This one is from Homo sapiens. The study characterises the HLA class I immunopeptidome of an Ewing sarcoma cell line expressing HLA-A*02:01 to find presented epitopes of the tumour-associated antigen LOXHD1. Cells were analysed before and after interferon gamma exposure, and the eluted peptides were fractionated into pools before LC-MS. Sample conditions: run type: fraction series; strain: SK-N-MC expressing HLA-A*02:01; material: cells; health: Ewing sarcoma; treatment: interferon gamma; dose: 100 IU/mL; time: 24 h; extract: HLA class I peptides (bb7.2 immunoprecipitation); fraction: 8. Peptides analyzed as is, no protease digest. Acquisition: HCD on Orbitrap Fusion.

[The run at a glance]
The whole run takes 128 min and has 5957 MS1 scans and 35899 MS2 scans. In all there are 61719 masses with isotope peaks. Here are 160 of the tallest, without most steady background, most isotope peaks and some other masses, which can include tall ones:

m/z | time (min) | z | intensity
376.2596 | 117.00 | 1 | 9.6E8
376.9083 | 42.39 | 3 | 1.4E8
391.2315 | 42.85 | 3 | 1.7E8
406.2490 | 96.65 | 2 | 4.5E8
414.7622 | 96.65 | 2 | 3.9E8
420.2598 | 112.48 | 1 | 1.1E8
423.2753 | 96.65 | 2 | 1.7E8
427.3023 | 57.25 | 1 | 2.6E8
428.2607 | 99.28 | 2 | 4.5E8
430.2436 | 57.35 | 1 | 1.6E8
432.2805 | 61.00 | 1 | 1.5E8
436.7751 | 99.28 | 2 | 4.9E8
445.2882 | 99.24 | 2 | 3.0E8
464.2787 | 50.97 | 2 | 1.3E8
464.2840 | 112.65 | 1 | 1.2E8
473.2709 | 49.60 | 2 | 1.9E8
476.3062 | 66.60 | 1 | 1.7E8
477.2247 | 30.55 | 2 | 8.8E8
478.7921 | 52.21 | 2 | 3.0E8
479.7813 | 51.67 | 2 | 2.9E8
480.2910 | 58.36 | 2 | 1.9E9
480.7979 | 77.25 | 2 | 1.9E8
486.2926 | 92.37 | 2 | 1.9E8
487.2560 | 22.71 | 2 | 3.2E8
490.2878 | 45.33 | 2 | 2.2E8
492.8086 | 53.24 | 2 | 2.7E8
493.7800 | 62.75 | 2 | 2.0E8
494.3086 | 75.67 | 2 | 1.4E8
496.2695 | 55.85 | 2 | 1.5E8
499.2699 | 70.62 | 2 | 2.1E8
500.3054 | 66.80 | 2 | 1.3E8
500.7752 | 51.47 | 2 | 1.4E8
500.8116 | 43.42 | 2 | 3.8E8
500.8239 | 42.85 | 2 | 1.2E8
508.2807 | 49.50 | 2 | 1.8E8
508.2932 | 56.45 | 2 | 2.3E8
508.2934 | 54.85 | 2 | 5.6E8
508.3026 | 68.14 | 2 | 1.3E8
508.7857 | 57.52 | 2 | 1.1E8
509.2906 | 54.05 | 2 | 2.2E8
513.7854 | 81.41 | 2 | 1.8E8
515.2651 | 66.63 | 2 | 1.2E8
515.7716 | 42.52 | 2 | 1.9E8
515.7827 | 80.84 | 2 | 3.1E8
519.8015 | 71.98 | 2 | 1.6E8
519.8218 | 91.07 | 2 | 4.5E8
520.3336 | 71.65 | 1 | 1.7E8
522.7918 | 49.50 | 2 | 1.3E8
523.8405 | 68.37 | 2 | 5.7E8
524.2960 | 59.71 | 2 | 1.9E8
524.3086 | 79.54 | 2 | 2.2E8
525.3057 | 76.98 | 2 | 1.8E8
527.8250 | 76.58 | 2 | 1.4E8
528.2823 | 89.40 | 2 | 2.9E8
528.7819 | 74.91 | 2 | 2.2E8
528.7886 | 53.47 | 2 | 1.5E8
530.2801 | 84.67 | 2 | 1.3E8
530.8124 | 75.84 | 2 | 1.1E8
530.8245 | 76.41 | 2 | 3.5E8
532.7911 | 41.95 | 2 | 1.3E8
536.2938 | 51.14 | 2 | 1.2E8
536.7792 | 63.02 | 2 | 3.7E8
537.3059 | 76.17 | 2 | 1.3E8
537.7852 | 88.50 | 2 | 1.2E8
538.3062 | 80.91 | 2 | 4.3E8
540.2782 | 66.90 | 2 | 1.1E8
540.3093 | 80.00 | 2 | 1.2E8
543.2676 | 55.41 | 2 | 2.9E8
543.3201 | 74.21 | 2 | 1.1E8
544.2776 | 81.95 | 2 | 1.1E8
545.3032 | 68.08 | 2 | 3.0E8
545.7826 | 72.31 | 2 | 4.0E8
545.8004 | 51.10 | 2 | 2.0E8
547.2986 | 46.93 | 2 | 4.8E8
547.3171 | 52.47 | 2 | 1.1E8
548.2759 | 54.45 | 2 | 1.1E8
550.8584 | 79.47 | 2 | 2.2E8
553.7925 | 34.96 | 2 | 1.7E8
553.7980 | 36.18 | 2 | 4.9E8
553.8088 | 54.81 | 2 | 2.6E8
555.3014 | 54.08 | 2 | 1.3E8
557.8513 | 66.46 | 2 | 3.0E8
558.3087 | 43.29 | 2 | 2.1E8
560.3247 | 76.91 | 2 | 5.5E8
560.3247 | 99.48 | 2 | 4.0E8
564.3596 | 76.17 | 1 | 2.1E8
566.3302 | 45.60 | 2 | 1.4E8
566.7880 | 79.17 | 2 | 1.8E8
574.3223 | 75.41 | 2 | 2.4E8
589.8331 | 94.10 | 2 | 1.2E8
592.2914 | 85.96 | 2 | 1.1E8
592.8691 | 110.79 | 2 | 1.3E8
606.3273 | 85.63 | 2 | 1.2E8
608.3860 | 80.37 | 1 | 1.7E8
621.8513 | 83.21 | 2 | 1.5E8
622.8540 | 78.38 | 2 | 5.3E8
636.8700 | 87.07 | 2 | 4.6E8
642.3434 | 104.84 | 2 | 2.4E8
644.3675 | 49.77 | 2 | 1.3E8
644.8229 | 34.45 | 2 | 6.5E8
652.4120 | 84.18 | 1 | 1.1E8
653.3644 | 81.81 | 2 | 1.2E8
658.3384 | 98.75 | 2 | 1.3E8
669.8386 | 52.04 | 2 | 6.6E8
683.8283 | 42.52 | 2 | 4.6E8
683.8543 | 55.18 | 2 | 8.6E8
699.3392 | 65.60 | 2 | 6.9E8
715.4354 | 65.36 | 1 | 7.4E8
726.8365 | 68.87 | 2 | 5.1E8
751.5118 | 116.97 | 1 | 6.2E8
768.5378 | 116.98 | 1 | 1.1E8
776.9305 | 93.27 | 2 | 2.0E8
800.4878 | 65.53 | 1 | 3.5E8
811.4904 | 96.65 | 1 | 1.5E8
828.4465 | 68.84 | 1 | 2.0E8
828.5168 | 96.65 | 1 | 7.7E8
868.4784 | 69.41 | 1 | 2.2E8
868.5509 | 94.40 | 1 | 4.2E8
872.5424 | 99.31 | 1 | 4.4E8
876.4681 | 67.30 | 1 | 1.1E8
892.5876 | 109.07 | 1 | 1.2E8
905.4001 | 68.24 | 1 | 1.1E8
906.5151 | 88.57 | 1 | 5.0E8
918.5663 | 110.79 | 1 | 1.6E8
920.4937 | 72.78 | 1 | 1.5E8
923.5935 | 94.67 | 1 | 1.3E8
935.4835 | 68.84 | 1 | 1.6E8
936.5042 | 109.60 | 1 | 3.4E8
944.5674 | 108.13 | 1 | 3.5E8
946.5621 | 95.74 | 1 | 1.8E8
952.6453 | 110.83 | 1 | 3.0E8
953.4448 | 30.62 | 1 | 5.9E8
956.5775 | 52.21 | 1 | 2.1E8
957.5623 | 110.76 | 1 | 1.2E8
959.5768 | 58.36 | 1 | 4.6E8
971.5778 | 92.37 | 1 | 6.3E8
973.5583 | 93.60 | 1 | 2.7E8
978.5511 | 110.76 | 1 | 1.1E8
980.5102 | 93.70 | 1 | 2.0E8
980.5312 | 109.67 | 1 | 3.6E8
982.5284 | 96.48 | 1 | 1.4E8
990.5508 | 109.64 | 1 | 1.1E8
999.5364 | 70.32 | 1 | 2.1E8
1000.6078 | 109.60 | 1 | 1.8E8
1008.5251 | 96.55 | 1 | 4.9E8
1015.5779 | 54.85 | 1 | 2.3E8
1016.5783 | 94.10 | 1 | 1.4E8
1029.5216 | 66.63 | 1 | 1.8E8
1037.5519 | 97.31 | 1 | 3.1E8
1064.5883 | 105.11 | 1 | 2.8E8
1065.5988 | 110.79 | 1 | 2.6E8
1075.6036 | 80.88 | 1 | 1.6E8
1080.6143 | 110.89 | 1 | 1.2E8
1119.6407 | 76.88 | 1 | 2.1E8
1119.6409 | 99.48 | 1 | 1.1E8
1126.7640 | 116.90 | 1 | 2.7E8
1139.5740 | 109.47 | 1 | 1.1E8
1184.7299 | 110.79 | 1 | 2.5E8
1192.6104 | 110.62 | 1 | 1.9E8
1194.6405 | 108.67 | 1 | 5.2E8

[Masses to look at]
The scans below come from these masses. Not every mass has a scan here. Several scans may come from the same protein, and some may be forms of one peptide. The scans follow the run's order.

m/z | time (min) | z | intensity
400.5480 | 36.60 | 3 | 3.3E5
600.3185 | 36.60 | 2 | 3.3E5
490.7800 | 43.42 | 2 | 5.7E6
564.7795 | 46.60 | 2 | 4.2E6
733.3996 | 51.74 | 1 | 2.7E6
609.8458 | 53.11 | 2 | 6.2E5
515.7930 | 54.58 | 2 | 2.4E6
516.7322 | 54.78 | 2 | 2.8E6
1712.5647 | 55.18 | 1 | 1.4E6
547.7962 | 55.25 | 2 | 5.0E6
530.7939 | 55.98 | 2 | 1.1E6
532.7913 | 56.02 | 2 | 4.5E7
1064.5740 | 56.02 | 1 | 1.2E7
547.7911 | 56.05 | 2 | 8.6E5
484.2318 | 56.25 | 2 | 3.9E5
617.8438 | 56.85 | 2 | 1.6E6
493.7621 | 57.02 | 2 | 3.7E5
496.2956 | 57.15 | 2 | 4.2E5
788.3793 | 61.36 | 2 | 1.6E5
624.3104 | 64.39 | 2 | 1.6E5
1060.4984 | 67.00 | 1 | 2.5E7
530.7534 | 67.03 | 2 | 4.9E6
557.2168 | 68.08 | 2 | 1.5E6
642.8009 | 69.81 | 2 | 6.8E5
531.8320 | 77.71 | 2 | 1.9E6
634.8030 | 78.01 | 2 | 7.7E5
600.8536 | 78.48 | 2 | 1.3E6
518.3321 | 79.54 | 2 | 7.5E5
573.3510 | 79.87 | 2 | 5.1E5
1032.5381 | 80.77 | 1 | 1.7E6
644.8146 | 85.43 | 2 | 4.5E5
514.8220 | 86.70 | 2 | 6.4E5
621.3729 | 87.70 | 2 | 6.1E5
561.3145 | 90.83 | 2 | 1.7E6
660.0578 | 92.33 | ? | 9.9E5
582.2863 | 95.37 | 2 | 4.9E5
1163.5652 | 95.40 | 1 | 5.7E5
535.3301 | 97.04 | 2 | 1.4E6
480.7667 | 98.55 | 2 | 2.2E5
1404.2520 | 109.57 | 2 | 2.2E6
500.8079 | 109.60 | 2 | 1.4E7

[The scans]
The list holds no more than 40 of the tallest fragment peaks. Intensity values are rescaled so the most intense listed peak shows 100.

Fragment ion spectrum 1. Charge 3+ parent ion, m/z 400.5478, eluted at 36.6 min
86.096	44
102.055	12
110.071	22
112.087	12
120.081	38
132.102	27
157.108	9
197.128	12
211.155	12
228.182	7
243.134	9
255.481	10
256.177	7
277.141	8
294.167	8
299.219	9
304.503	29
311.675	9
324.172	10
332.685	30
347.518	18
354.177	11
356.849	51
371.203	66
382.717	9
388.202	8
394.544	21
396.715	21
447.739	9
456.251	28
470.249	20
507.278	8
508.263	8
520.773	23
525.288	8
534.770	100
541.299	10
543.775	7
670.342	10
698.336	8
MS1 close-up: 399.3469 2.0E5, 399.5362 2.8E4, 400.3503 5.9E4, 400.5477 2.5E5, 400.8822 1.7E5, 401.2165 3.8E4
Top hit: RVDHRQFEI
Posterior probability: 99%
Close rivals: none
Source protein: Craniofacial development protein 1 (CFDP1, Q9UEE9)
Peak identities:
y1	132.102
b2	256.177
b3	371.203
b4	508.263
b5^2+	332.685
b6^2+	396.715
b7^2+	470.249
b8^2+	534.770
y2-H2O	243.134
b2-NH3^2+	120.081
b3-NH3	354.177
b5-NH3^2+	324.172
b6-NH3^2+	388.202
a2	228.182
prec-H2O^3+	394.544
int. HR	294.167
imm. L/I	86.096
imm. E	102.055
imm. H	110.071
imm. R-NH3	112.087

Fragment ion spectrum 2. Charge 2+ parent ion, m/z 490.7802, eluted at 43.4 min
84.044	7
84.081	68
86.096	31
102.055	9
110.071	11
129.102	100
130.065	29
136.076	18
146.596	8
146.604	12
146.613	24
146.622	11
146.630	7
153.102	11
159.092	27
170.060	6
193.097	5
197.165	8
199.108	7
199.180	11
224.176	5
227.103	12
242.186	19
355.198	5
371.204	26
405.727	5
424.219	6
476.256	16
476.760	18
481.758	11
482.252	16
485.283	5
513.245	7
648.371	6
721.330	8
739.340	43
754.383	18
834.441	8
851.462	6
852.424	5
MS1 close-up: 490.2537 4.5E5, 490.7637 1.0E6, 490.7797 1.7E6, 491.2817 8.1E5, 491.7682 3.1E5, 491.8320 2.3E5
Top hit: LIDDVHRL
Posterior probability: 30%
Close rivals: none
Source protein: Signal recognition particle receptor subunit alpha (SRPRA, P08240), if the peptide is right
Peak identities:
y6	754.383
a2	199.180
imm. L/I	86.096
imm. H	110.071

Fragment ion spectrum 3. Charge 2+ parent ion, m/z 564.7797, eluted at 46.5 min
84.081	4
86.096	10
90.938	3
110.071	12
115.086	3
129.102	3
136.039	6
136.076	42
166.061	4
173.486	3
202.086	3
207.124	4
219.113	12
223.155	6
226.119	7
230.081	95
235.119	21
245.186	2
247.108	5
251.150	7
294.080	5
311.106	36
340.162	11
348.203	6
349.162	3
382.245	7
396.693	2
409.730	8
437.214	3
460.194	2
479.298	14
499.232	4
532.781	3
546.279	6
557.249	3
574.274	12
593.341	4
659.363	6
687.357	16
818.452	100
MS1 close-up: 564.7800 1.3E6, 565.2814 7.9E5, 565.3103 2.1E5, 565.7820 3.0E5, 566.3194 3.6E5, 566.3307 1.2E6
Top hit: YM[Oxidation]PQNPHII
Posterior probability: 99%
Close rivals: none
Source protein: Histone-binding protein RBBP7 (RBBP7, Q16576)
Peak identities:
y2	245.186
y3	382.245
y4	479.298
y5	593.341
y7	818.452
y7^2+	409.730
b2	311.106
b8^2+	499.232
b2-CH4SO	247.108
prec-CH4SO^2+	532.781
int. PH-CO	207.124
int. HI-CO	223.155
int. PQ	226.119
int. PH	235.119
int. HI	251.150
int. PQN	340.162
int. PHI	348.203
int. NPH	349.162
int. PQNP	437.214
int. PQNPH	574.274
int. PQNPHI	687.357
imm. L/I	86.096
imm. H	110.071
imm. Y	136.076

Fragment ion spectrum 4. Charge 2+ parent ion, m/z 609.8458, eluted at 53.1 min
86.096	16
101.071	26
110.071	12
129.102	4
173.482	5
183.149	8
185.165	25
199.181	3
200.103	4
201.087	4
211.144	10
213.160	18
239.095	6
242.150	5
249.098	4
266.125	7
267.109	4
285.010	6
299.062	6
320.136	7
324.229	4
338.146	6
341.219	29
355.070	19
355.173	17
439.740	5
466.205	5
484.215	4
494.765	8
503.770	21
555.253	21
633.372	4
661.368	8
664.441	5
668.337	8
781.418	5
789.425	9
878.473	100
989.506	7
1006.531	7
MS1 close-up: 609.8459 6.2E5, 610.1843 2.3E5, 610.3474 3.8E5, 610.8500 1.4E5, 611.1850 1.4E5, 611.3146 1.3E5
Top hit: VLQPLIAEHQA
Posterior probability: 99%
Close rivals: none
Source protein: Tryptophan--tRNA ligase, cytoplasmic (WARS1, P23381)
Peak identities:
y3	355.173
y4	484.215
y5	555.253
y6	668.337
y7	781.418
y8	878.473
y8^2+	439.740
y9	1006.531
y9^2+	503.770
b2	213.160
b3	341.219
b6	664.441
y2-H2O	200.103
y2-NH3	201.087
y3-NH3	338.146
y4-H2O	466.205
y9-NH3	989.506
y9-H2O^2+	494.765
a2	185.165
int. PL-CO	183.149
int. PL	211.144
int. LQ	242.150
int. EH-H2O	249.098
int. HQ	266.125
int. EH	267.109
int. PLI	324.229
int. PLIAEH	661.368
imm. L/I	86.096
imm. Q	101.071
imm. H	110.071

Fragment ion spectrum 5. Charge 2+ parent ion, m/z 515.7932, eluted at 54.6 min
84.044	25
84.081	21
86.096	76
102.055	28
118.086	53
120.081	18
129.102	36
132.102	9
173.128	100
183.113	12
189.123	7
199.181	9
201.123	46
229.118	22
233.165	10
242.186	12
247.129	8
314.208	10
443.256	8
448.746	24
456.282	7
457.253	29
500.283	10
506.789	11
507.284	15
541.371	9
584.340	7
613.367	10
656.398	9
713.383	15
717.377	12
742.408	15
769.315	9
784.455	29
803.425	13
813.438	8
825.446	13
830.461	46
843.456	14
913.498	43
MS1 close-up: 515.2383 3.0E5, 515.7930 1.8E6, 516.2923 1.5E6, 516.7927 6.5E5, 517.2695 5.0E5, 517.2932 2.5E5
Top hit: SLLKVDQEV
Posterior probability: 99%
Close rivals: none
Source protein: Proteasome activator complex subunit 3 (PSME3, P61289)
Peak identities:
y1	118.086
y2	247.129
y6	717.377
y7	830.461
b2	201.123
b3	314.208
b5	541.371
b6	656.398
b7	784.455
b8	913.498
b8^2+	457.253
y2-H2O	229.118
y7-NH3	813.438
b2-H2O	183.113
a2	173.128
prec-H2O^2+	506.789
prec-NH3^2+	507.284
int. LK	242.186
int. LKVD	456.282
imm. E-H2O	84.044
imm. K-NH3	84.081
imm. L/I	86.096
imm. E	102.055
Probable co-eluting peptide: RLTELETAV (2+, m/z 516.29): y2 189.123, b4 500.283, b5 613.367, b6 742.408, b7 843.456

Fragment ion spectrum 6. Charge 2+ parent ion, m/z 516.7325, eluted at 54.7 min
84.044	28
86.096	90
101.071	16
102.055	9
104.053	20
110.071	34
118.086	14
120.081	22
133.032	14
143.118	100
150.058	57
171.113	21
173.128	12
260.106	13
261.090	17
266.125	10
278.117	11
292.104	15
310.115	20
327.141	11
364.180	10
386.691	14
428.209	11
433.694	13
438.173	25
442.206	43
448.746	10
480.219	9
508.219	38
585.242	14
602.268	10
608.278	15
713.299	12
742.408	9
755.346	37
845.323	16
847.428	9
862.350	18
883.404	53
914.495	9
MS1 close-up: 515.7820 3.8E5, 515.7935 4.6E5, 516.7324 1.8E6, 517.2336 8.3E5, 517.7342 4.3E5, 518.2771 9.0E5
Top hit: GLGDHQFQM
Posterior probability: 99%
Close rivals: none
Source protein: Condensin-2 complex subunit G2 (NCAPG2, Q86XI2)
Peak identities:
y1	150.058
y2	278.117
y7	862.350
b2	171.113
b5	480.219
b6	608.278
b7	755.346
b8	883.404
b8^2+	442.206
y2-H2O	260.106
y2-NH3	261.090
y7-NH3	845.323
b8-NH3^2+	433.694
a2	143.118
prec-NH3^2+	508.219
int. HQ	266.125
int. GDH	310.115
int. GDHQ	438.173
imm. Q-NH3	84.044
imm. L/I	86.096
imm. Q	101.071
imm. M	104.053
imm. H	110.071
imm. F	120.081

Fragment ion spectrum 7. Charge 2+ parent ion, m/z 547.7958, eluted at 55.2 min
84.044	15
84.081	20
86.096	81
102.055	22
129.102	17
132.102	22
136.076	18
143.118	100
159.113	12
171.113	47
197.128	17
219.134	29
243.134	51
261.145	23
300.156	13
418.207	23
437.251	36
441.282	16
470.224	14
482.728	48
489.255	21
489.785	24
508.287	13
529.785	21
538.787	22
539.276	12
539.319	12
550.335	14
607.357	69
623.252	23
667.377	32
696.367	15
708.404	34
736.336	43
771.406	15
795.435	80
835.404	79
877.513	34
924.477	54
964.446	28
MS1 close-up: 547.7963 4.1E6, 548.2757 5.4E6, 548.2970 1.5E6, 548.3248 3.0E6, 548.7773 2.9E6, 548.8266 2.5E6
Top hit: GLESTGIYRV
Posterior probability: 99%
Close rivals: none
Source protein: Rho GTPase-activating protein 23 (ARHGAP23, Q9P227)
Peak identities:
y3	437.251
y4	550.335
y5	607.357
y6	708.404
y7	795.435
y8	924.477
b2	171.113
b3	300.156
b9^2+	489.255
b5-H2O	470.224
a2	143.118
prec-H2O^2+	538.787
int. LE	243.134
imm. E-H2O	84.044
imm. L/I	86.096
imm. E	102.055
imm. Y	136.076

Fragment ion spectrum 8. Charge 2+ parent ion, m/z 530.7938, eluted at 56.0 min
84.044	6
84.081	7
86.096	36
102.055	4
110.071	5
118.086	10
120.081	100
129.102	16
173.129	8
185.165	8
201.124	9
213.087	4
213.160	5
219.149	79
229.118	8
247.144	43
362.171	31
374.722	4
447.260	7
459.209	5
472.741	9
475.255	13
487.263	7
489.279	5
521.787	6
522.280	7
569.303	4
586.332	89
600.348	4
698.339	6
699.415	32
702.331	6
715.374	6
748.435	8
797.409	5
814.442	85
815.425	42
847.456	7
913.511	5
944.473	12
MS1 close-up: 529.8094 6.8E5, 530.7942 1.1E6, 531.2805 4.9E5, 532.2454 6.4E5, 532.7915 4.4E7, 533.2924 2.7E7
Top hit: FVDLPTRNV
Posterior probability: 99%
Close rivals: none
Source protein: Probable G-protein coupled receptor 174 (GPR174, Q9BXC1)
Peak identities:
y1	118.086
y4	489.279
y5	586.332
y6	699.415
y7	814.442
y8	913.511
b2	247.144
b3	362.171
b4	475.255
y5-NH3	569.303
y7-NH3	797.409
a2	219.149
a4	447.260
prec-H2O^2+	521.787
prec-NH3^2+	522.280
int. DL-CO	201.124
int. DL	229.118
imm. L/I	86.096
imm. F	120.081
Probable co-eluting peptide: FVIKDPDEV (2+, m/z 531.28): y4 459.209, y6 702.331, b7 815.425, b8 944.473

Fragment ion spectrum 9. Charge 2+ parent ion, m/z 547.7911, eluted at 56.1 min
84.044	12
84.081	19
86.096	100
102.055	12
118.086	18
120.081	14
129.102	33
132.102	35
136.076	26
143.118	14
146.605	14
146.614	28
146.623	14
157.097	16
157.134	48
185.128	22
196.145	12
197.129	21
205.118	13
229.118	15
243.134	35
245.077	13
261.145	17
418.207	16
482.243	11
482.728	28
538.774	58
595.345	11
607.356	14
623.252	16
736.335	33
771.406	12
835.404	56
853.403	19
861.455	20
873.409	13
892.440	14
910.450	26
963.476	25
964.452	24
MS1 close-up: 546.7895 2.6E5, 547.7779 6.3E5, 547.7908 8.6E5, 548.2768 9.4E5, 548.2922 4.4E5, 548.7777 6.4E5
Top hit: ALDEATKYAL
Posterior probability: 90%
Close rivals: none
Source protein: Medium-chain specific acyl-CoA dehydrogenase, mitochondrial (ACADM, P11310)
Peak identities:
y1	132.102
y5	595.345
y8	910.450
b2	185.128
b8	892.440
b9	963.476
b9^2+	482.243
a2	157.134
imm. E-H2O	84.044
imm. K-NH3	84.081
imm. L/I	86.096
imm. E	102.055
imm. Y	136.076

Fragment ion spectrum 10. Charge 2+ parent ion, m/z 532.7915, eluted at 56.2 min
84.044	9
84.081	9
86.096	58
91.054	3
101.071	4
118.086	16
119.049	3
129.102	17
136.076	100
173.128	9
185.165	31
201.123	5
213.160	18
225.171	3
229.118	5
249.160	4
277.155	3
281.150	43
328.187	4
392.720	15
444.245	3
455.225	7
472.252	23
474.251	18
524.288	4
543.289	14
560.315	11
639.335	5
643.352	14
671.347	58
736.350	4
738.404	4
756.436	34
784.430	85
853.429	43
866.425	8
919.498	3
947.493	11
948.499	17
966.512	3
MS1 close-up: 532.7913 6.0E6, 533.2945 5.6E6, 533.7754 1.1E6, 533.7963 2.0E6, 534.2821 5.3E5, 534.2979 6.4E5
Top hit: RLSDAQIYV
Posterior probability: 99%
Close rivals: none
Source protein: Interferon-induced protein with tetratricopeptide repeats 3 (IFIT3, O14879)
Peak identities:
y1	118.086
y2	281.150
b4	472.252
b5	543.289
b6	671.347
b7	784.430
b7^2+	392.720
b8	947.493
b8^2+	474.251
b4-NH3	455.225
a6	643.352
a7	756.436
a8	919.498
int. LS-CO	173.128
int. LS	201.123
int. IY-CO	249.160
int. IY	277.155
imm. Q-NH3	84.044
imm. L/I	86.096
imm. Q	101.071
imm. Y	136.076

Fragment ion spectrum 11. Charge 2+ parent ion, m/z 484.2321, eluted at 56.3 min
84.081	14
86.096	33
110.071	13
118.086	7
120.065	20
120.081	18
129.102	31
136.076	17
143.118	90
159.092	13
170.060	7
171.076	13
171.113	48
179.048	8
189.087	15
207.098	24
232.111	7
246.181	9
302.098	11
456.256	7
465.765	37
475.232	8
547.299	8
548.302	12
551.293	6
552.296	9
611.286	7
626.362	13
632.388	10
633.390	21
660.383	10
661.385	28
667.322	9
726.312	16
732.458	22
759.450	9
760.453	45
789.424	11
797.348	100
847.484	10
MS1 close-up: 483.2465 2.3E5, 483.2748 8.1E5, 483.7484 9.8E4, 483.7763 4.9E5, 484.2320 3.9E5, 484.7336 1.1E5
Top hit: AVADDFCKV
Posterior probability: 99%
Close rivals: none
Source protein: Echinoderm microtubule-associated protein-like 4 (EML4, Q9HC35) (or a close relative)
Peak identities:
y1	118.086
y2	246.181
y5	611.286
y6	726.312
y7	797.348
b2	171.113
a2	143.118
int. ADD	302.098
imm. K-NH3	84.081
imm. F	120.081

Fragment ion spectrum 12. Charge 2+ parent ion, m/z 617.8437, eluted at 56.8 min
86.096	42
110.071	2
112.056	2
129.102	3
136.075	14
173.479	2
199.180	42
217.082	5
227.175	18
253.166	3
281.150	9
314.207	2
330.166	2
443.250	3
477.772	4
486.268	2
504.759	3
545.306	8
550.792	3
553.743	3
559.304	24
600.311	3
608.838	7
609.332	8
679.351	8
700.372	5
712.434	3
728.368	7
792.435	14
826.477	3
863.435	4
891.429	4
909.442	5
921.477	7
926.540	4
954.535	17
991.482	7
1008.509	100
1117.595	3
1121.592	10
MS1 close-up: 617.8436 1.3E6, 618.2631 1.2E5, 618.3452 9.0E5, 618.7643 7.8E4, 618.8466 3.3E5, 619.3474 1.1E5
Top hit: IISELRNQYV
Posterior probability: 99%
Close rivals: none
Source protein: Proteasome activator complex subunit 3 (PSME3, P61289)
Peak identities:
y2	281.150
y5	679.351
y6	792.435
y7	921.477
y8	1008.509
y8^2+	504.759
y9	1121.592
b2	227.175
b3	314.207
b4	443.250
b6	712.434
b7	826.477
b8	954.535
b8^2+	477.772
b9	1117.595
b9^2+	559.304
y8-NH3	991.482
b9-NH3^2+	550.792
a2	199.180
a8	926.540
prec-H2O^2+	608.838
prec-NH3^2+	609.332
int. SE	217.082
int. ISE	330.166
int. SELR	486.268
imm. L/I	86.096
imm. Y	136.075

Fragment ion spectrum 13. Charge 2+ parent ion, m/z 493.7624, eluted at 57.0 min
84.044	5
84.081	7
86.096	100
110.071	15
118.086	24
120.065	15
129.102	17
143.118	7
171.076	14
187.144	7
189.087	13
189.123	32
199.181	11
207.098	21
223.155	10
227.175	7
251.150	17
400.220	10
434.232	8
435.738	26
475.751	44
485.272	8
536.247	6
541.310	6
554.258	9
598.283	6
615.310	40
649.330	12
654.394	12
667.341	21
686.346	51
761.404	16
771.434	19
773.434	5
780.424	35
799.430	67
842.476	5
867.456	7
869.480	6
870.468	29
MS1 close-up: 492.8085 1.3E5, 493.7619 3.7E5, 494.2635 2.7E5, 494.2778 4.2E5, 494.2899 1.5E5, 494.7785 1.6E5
Top hit: HLTDSLLST
Posterior probability: 99%
Close rivals: none
Source protein: Krueppel-like factor 11 (KLF11, O14901)
Peak identities:
y1	120.065
y2	207.098
b2	251.150
b5	554.258
b6	667.341
b7	780.424
b8	867.456
b8^2+	434.232
y2-H2O	189.087
b5-H2O	536.247
b6-H2O	649.330
a2	223.155
imm. L/I	86.096
imm. H	110.071

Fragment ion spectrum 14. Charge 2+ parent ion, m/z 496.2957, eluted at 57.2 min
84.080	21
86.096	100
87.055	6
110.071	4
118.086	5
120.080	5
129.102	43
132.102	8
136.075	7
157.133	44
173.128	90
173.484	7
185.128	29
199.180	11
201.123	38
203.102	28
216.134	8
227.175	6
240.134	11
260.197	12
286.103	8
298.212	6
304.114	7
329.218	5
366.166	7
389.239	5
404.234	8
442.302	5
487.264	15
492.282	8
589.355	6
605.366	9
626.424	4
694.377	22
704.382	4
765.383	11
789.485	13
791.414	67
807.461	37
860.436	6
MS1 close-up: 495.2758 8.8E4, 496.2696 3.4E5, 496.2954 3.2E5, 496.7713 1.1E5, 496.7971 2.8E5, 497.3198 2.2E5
Top hit: ALISKIYPS
Posterior probability: 95%
Close rivals: none
Source protein: E3 ubiquitin-protein ligase RING1 (RING1, Q06587) (or a close relative)
Peak identities:
y2	203.102
y3	366.166
y6	694.377
y7	807.461
y7^2+	404.234
b2	185.128
b3	298.212
b6	626.424
b7	789.485
a2	157.133
int. IS-CO	173.128
int. LI-CO	199.180
int. IS	201.123
int. SK	216.134
int. LI	227.175
int. ISK	329.218
int. LISK	442.302
int. SKIY	492.282
imm. K-NH3	84.080
imm. L/I	86.096
imm. Y	136.075

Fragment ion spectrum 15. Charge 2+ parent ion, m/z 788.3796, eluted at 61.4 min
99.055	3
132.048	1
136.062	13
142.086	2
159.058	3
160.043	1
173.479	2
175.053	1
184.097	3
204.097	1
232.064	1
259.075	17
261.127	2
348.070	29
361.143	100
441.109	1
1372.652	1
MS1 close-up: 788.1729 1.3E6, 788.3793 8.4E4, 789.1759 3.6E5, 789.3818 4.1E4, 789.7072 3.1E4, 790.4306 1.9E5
Top hit: unknown

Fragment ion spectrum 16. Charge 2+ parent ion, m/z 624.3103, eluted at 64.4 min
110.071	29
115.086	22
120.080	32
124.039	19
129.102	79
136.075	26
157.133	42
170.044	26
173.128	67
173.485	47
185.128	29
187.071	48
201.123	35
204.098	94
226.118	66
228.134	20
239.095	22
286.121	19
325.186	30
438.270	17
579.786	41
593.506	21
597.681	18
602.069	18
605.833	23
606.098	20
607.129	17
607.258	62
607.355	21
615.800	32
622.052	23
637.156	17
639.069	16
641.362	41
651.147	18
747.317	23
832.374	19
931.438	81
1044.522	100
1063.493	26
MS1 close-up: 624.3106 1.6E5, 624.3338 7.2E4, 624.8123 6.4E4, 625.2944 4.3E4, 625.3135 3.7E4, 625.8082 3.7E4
Top hit: unidentified

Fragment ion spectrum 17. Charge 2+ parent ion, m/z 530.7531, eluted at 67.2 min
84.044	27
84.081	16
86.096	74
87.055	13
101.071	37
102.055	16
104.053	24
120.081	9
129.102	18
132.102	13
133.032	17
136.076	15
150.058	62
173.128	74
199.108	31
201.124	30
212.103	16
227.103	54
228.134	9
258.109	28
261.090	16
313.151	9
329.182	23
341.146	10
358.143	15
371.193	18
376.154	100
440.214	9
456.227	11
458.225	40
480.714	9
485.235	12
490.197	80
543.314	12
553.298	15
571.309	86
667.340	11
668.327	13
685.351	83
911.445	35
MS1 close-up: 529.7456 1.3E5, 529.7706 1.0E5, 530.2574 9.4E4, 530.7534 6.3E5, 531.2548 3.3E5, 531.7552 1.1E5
Top hit: SLQELNPEM
Posterior probability: 99%
Close rivals: none
Source protein: L-lactate dehydrogenase B chain (LDHB, P07195)
Peak identities:
y1	150.058
y3	376.154
y4	490.197
b2	201.124
b3	329.182
b4	458.225
b5	571.309
b6	685.351
b8	911.445
y2-H2O	261.090
y3-H2O	358.143
b4-H2O	440.214
b5-H2O	553.298
b6-H2O	667.340
b6-NH3	668.327
a2	173.128
a5	543.314
int. PE-CO	199.108
int. NP	212.103
int. PE	227.103
int. LN	228.134
int. QE	258.109
int. NPE	341.146
int. LQE	371.193
int. QELN	485.235
imm. E-H2O	84.044
imm. L/I	86.096
imm. N	87.055
imm. Q	101.071
imm. E	102.055
imm. M	104.053

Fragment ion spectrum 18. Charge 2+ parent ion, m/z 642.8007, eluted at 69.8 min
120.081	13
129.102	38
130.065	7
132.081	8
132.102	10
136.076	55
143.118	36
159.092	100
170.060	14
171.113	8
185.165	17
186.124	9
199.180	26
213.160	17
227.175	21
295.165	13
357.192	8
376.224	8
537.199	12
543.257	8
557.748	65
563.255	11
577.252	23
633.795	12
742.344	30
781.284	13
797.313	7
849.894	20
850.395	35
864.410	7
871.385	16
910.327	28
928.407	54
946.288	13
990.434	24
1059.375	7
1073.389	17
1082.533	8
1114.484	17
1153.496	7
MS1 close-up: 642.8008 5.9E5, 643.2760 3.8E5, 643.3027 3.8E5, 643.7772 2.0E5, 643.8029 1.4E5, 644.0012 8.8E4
Top hit: GIWGEGKDM[Oxidation]YL
Posterior probability: 99%
Close rivals: none
Source protein: Amyloid beta precursor protein binding family B member 2 (APBB2, Q92870)
Peak identities:
y1	132.102
y2	295.165
y6	742.344
y7	871.385
y8	928.407
y9	1114.484
y9^2+	557.748
b2	171.113
b3	357.192
b5	543.257
b9	990.434
b10	1153.496
b10^2+	577.252
y8-CH4SO	864.410
a2	143.118
prec-H2O^2+	633.795
int. GK	186.124
imm. Y	136.076
imm. W	159.092

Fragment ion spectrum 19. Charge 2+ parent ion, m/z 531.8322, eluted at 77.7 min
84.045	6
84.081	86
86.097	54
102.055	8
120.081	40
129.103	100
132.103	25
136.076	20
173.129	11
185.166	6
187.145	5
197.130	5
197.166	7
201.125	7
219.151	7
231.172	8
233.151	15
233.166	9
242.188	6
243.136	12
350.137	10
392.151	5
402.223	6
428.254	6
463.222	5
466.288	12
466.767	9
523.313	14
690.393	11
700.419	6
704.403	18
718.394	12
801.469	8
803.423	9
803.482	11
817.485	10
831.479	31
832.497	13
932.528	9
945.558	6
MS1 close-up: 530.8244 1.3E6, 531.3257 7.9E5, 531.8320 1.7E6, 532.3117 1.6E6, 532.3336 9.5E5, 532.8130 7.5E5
Top hit: KLADYLKVL
Posterior probability: 98%
Close rivals: none
Source protein: RUN and FYVE domain-containing protein 1 (RUFY1, Q96T51)
Peak identities:
y1	132.103
y2	231.172
b2	242.188
b4	428.254
b6	704.403
b7	832.497
b8^2+	466.288
int. ADY	350.137
int. LADY	463.222
imm. K-NH3	84.081
imm. L/I	86.097
imm. Y	136.076
Probable co-eluting peptide: FVDRSLLTL (2+, m/z 532.31): y2 233.151, b6 718.394, y7 817.485, b7 831.479, b8 932.528

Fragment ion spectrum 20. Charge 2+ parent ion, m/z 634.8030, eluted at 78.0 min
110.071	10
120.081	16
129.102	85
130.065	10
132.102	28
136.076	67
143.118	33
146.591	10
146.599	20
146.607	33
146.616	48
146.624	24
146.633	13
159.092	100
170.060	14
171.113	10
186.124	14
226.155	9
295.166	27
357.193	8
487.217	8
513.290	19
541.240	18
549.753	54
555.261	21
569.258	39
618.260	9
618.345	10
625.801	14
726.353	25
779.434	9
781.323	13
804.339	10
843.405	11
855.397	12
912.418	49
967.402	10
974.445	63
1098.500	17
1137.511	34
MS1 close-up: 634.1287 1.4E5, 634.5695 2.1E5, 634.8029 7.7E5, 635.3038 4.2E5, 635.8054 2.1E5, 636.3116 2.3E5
Against scan 18, the neutral mass is about 16.00 Da lighter. The peaks in common include scan 18's b2, b3, y1 and y2. Shifted by that mass, divided by the ion's charge: that scan's b9 to 974.445, b10 to 1137.511, b10^2+ to 569.258, y6 to 726.353, y7 to 855.397.
Top hit: GIWGEGKDMYL
Posterior probability: 99%
Close rivals: none
Source protein: Amyloid beta precursor protein binding family B member 2 (APBB2, Q92870)
Peak identities:
y1	132.102
y2	295.166
y4	541.240
y6	726.353
y7	855.397
y8	912.418
y9	1098.500
y9^2+	549.753
b2	171.113
b3	357.193
b8	843.405
b9	974.445
b10	1137.511
b10^2+	569.258
a2	143.118
prec-H2O^2+	625.801
int. GK	186.124
imm. Y	136.076
imm. W	159.092

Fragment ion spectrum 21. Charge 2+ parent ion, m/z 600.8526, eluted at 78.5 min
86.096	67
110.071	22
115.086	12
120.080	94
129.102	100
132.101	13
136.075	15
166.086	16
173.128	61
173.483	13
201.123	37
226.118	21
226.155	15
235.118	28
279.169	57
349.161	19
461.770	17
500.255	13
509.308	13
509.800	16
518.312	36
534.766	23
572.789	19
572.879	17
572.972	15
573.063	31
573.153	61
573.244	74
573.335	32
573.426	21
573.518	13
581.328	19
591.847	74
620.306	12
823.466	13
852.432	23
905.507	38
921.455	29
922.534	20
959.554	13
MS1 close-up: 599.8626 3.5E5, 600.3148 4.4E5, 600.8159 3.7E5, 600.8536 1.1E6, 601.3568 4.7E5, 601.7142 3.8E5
Top hit: QLLKDPQVLF
Posterior probability: 90%
Close rivals: none
Source protein: DNA-directed RNA polymerase II subunit RPB11-b2 (POLR2J3, Q9H1A7) (or a close relative)
Peak identities:
y1	166.086
y2	279.169
y8	959.554
b7	823.466
b8	922.534
b8^2+	461.770
b9^2+	518.312
b5-NH3	581.328
b8-NH3	905.507
b9-H2O^2+	509.308
b9-NH3^2+	509.800
prec-H2O^2+	591.847
int. PQ	226.118
imm. L/I	86.096
imm. F	120.080

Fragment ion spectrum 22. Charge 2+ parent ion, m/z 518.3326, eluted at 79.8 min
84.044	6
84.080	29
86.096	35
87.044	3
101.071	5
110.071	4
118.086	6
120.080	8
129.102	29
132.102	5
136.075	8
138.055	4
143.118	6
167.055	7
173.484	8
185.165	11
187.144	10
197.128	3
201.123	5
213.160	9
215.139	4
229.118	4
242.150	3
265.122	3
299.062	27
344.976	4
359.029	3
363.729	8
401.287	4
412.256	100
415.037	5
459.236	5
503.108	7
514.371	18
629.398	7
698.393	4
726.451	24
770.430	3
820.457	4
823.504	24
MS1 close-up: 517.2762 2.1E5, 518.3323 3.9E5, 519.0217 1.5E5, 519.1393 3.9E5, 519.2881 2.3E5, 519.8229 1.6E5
Top hit: VLPPDIRIL
Posterior probability: 99%
Close rivals: none
Source protein: tRNA pseudouridine(38/39) synthase (PUS3, Q9BZE2)
Peak identities:
y1	132.102
y3	401.287
y4	514.371
y5	629.398
y6	726.451
y6^2+	363.729
y7	823.504
y7^2+	412.256
b2	213.160
a2	185.165
int. DI-CO	201.123
int. DI	229.118
imm. L/I	86.096

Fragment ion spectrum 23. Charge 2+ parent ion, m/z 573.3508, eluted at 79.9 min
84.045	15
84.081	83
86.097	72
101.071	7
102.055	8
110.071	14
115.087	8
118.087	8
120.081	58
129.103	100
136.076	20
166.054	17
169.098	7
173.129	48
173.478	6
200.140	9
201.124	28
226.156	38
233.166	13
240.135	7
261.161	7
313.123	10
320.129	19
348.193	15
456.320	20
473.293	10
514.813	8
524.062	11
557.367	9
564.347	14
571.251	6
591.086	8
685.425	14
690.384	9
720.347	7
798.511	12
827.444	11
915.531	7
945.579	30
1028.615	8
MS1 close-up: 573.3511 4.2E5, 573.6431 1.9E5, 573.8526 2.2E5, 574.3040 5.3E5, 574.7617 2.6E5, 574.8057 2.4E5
Top hit: SLFLQTPKIV
Posterior probability: 99%
Close rivals: none
Source protein: L-lactate dehydrogenase B chain (LDHB, P07195)
Peak identities:
y1	118.087
y4	456.320
y5	557.367
y6	685.425
y7	798.511
y8	945.579
y8^2+	473.293
b2	201.124
b3	348.193
b6	690.384
b8	915.531
b9	1028.615
b9^2+	514.813
a2	173.129
prec-H2O^2+	564.347
int. PK	226.156
int. LF-CO	233.166
int. LF	261.161
imm. Q-NH3	84.045
imm. K-NH3	84.081
imm. L/I	86.097
imm. Q	101.071
imm. F	120.081

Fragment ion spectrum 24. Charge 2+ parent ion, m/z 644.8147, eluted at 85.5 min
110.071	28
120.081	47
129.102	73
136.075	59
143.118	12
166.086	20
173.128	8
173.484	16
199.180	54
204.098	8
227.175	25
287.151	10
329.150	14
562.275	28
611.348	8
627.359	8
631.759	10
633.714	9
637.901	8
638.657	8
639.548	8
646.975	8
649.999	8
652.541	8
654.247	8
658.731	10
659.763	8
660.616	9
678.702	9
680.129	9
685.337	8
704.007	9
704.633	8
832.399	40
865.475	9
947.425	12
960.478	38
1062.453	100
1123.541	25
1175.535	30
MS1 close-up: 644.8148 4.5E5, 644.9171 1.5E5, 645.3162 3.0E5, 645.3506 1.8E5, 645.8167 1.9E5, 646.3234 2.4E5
Top hit: ILDDFREAYF
Posterior probability: 99%
Close rivals: none
Source protein: Dolichyl-diphosphooligosaccharide--protein glycosyltransferase subunit STT3B (STT3B, Q8TCJ2)
Peak identities:
y1	166.086
y2	329.150
y5	685.337
y6	832.399
y7	947.425
y8	1062.453
y9	1175.535
b2	227.175
b8	960.478
b9	1123.541
b9^2+	562.275
a2	199.180
imm. F	120.081
imm. Y	136.075

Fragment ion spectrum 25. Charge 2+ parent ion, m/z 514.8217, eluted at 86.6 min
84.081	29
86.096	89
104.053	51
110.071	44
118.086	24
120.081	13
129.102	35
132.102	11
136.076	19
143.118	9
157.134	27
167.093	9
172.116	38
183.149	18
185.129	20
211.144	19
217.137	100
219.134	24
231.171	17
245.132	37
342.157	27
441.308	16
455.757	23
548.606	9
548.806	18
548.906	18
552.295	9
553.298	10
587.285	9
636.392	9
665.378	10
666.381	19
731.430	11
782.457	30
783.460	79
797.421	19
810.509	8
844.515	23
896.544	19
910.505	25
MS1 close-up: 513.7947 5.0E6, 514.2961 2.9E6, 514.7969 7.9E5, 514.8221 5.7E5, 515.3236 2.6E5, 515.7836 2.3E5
Top hit: ALLEKIAASL
Posterior probability: 90%
Close rivals: none
Source protein: PRAME family member 13 (PRAMEF13, Q5VWM6) (or a close relative)
Peak identities:
y1	132.102
y2	219.134
y7	731.430
y8	844.515
b2	185.129
b8	810.509
a2	157.134
imm. K-NH3	84.081
imm. L/I	86.096

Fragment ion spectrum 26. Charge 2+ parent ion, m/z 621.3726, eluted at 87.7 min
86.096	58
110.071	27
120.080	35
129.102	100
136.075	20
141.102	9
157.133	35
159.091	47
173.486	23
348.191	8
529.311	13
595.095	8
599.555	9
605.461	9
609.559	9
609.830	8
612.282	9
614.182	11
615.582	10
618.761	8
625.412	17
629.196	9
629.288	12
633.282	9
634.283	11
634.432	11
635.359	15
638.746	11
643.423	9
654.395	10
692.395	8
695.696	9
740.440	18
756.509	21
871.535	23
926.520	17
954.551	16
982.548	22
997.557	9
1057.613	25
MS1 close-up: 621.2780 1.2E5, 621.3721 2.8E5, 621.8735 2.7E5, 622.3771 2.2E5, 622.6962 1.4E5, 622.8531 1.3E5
Top hit: ALWDLRNLKL
Posterior probability: 95%
Close rivals: none
Source protein: Histone-binding protein RBBP7 (RBBP7, Q16576) (or a close relative)
Peak identities:
y5	643.423
y6	756.509
y7	871.535
y8	1057.613
y8^2+	529.311
b8	982.548
a2	157.133
a8	954.551
imm. L/I	86.096
imm. W	159.091

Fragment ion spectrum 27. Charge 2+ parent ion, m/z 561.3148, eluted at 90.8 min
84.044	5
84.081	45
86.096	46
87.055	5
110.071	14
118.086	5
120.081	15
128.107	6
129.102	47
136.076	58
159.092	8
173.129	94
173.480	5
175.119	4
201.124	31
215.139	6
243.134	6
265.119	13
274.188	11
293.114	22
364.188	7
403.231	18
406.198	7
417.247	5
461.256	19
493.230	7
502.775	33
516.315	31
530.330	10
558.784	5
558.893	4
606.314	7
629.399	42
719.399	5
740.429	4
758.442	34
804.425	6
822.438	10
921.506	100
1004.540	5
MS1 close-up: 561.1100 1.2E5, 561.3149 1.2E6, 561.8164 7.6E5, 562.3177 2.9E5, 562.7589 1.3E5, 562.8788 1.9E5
Top hit: SIYELLERV
Posterior probability: 99%
Close rivals: none
Source protein: Arf-GAP with GTPase, ANK repeat and PH domain-containing protein 1 (AGAP1, Q9UPQ3)
Peak identities:
y1	118.086
y2	274.188
y3	403.231
y4	516.315
y5	629.399
y6	758.442
y7	921.506
y7^2+	461.256
b2	201.124
b3	364.188
b4	493.230
b5	606.314
b6	719.399
b8	1004.540
b8^2+	502.775
y6-H2O	740.429
a2	173.129
int. EL-CO	215.139
int. EL	243.134
int. YE-CO	265.119
int. YE	293.114
int. IYE	406.198
imm. E-H2O	84.044
imm. L/I	86.096
imm. Y	136.076

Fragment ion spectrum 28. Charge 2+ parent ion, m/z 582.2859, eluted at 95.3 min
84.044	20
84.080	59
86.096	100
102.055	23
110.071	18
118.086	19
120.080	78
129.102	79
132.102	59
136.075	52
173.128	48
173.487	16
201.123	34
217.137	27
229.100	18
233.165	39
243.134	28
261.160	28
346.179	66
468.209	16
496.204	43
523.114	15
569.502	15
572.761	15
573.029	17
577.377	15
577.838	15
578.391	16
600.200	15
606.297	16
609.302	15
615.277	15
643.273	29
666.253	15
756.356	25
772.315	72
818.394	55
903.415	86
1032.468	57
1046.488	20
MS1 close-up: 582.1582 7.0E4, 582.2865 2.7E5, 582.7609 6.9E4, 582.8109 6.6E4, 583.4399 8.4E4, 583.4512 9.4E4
Top hit: SLLEDPYPMV
Posterior probability: 85%
Close rivals: FIPPDGEFEL (10%)
The evidence is split between these peptides.
Source protein: Condensin-2 complex subunit G2 (NCAPG2, Q86XI2)
Peak identities (top candidate):
y1	118.086
y3	346.179
y5	606.297
b2	201.123
b7	818.394
b9	1046.488
a2	173.128
imm. E-H2O	84.044
imm. L/I	86.096
imm. E	102.055
imm. Y	136.075

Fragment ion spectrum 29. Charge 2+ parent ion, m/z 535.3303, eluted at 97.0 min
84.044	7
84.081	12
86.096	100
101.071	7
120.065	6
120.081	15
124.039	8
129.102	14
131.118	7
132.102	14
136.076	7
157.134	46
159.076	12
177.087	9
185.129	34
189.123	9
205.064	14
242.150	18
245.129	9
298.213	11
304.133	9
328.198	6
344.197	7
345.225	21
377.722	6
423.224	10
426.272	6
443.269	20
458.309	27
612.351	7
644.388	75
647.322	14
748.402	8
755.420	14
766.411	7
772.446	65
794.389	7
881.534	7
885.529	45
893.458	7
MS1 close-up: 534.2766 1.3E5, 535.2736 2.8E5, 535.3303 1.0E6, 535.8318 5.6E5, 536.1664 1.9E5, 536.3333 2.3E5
Top hit: ALLQWIRGL
Posterior probability: 99%
Close rivals: none
Source protein: UPF0500 protein C1orf216 (C1orf216, Q8TAB5)
Peak identities:
y1	132.102
y2	189.123
y3	345.225
y4	458.309
y5	644.388
y6	772.446
y7	885.529
y7^2+	443.269
b2	185.129
b3	298.213
b4	426.272
b5	612.351
b7	881.534
y3-NH3	328.198
y6-NH3	755.420
a2	157.134
int. LQ	242.150
imm. Q-NH3	84.044
imm. L/I	86.096
imm. Q	101.071

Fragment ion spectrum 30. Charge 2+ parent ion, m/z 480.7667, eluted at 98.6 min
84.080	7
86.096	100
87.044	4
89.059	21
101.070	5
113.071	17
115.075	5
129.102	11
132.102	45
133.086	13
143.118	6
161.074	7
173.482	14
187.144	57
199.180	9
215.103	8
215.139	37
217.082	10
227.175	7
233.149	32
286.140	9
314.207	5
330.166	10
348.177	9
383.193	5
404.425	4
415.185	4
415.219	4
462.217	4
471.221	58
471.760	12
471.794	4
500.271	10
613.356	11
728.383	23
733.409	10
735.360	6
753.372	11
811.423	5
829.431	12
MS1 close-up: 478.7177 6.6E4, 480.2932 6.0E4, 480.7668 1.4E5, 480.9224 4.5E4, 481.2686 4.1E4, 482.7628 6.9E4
Top hit: TIVDALDTL
Posterior probability: 50%
Close rivals: TLVDALDTL (50%)
Leucine and isoleucine cannot be told apart here.
Source protein: Mannosyl-oligosaccharide 1,2-alpha-mannosidase IA (MAN1A1, P33908) (or a close relative)
Peak identities (top candidate):
y1	132.102
y2	233.149
y3	348.177
b2	215.139
b3	314.207
b5	500.271
b6	613.356
b7	728.383
b8	829.431
y3-H2O	330.166
b8-H2O	811.423
a2	187.144
prec-H2O^2+	471.760
int. VD	215.103
int. DT	217.082
int. VDA	286.140
int. DALD	415.185
imm. L/I	86.096

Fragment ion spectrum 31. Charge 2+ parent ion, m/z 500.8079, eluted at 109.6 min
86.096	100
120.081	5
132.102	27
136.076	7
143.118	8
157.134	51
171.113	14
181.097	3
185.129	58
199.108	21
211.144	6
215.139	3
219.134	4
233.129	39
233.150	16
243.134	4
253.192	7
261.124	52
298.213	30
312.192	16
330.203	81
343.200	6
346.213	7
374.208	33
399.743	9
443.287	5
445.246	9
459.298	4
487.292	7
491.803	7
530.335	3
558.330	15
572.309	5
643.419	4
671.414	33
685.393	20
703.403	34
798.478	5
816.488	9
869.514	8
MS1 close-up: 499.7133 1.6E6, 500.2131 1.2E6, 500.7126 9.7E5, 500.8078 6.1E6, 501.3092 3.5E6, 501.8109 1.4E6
Top hit: AIIPYIPTL
Posterior probability: 99%
Close rivals: none
Source protein: Exportin-2 (CSE1L, P55060)
Peak identities:
y1	132.102
y2	233.150
y3	330.203
y4	443.287
y6	703.403
y7	816.488
b2	185.129
b3	298.213
b5	558.330
b6	671.414
b8	869.514
y2-H2O	215.139
y3-H2O	312.192
y6-H2O	685.393
y7-H2O	798.478
a2	157.134
a5	530.335
a6	643.419
prec-H2O^2+	491.803
int. PT-CO	171.113
int. PT-H2O	181.097
int. PT	199.108
int. IP	211.144
int. PY-CO	233.129
int. PY	261.124
int. IPY	374.208
int. IIPY	487.292
int. PYIPT	572.309
imm. L/I	86.096
imm. Y	136.076

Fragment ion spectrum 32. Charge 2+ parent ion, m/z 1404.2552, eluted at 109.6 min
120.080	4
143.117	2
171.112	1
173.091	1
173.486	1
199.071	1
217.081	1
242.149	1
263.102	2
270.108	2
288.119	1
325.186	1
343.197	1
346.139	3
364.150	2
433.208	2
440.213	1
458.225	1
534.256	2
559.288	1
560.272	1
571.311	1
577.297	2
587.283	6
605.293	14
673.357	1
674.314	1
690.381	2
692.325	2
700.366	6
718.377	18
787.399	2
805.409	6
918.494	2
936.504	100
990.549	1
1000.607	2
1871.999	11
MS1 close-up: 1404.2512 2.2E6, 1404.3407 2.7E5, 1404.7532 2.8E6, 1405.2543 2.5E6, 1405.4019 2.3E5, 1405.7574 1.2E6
Top hit: no confident match

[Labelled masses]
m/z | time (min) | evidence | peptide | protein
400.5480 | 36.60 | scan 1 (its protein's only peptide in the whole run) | RVDHRQFEI | CFDP1 (rests on one peptide)
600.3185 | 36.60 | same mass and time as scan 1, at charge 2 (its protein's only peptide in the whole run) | RVDHRQFEI | CFDP1 (rests on one peptide)
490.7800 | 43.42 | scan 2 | LIDDVHRL (only a guess) | SRPRA, if the peptide is right
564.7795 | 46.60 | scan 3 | YM[Oxidation]PQNPHII | RBBP7
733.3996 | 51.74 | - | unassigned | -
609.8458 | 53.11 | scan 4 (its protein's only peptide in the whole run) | VLQPLIAEHQA | WARS1 (rests on one peptide)
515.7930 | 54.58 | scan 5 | SLLKVDQEV | PSME3
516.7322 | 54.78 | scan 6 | GLGDHQFQM | NCAPG2
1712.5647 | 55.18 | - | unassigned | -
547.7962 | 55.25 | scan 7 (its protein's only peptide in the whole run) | GLESTGIYRV | ARHGAP23 (rests on one peptide)
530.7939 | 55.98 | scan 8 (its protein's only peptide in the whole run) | FVDLPTRNV | GPR174 (rests on one peptide)
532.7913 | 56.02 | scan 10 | RLSDAQIYV | IFIT3
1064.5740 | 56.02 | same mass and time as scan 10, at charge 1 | RLSDAQIYV | IFIT3
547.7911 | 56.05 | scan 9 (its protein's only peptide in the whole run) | ALDEATKYAL | ACADM (rests on one peptide)
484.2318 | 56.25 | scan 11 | AVADDFCKV | EML4 (or a close relative)
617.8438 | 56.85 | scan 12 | IISELRNQYV | PSME3
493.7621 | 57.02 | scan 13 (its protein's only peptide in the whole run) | HLTDSLLST | KLF11 (rests on one peptide)
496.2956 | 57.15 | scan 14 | ALISKIYPS | RING1 (or a close relative)
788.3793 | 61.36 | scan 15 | unassigned | -
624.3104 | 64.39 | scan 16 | unassigned | -
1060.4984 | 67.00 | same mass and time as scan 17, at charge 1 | SLQELNPEM | LDHB
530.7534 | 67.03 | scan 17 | SLQELNPEM | LDHB
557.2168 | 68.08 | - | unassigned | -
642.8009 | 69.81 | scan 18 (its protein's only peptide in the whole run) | GIWGEGKDM[Oxidation]YL | APBB2 (rests on one peptide)
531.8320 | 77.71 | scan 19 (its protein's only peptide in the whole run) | KLADYLKVL | RUFY1 (rests on one peptide)
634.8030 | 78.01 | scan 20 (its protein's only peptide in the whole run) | GIWGEGKDMYL | APBB2 (rests on one peptide)
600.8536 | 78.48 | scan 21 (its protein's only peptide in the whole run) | QLLKDPQVLF | POLR2J3 (or a close relative) (rests on one peptide)
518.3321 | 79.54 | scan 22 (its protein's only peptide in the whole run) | VLPPDIRIL | PUS3 (rests on one peptide)
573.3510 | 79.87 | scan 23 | SLFLQTPKIV | LDHB
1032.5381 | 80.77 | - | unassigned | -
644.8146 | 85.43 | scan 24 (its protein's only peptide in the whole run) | ILDDFREAYF | STT3B (rests on one peptide)
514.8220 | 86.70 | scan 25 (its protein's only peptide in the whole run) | ALLEKIAASL | PRAMEF13 (or a close relative) (rests on one peptide)
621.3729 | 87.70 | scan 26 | ALWDLRNLKL | RBBP7 (or a close relative)
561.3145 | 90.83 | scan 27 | SIYELLERV | AGAP1
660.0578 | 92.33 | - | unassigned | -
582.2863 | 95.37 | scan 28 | SLLEDPYPMV | NCAPG2
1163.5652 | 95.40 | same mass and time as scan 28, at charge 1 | SLLEDPYPMV | NCAPG2
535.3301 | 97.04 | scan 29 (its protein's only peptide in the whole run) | ALLQWIRGL | C1orf216 (rests on one peptide)
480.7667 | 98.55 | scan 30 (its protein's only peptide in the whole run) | TIVDALDTL (I or L uncertain) | MAN1A1 (or a close relative) (rests on one peptide)
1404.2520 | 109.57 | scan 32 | unassigned | -
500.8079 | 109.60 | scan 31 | AIIPYIPTL | CSE1L

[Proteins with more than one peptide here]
- Scans 3 and 26: 2 peptides of Histone-binding protein RBBP7 (RBBP7, Q16576). These scans cover residues 131-139 and 298-307 of its 425 residues. 1 of the peptides could also come from a close relative.
- Scans 5 and 12: 2 peptides of Proteasome activator complex subunit 3 (PSME3, P61289). These scans cover residues 3-11 and 220-229 of its 254 residues.
- Scans 6 and 28: 2 peptides of Condensin-2 complex subunit G2 (NCAPG2, Q86XI2). These scans cover residues 383-392 and 895-903 of its 1143 residues.
- Scans 17 and 23: 2 peptides of L-lactate dehydrogenase B chain (LDHB, P07195). These scans cover residues 70-79 and 211-219 of its 334 residues.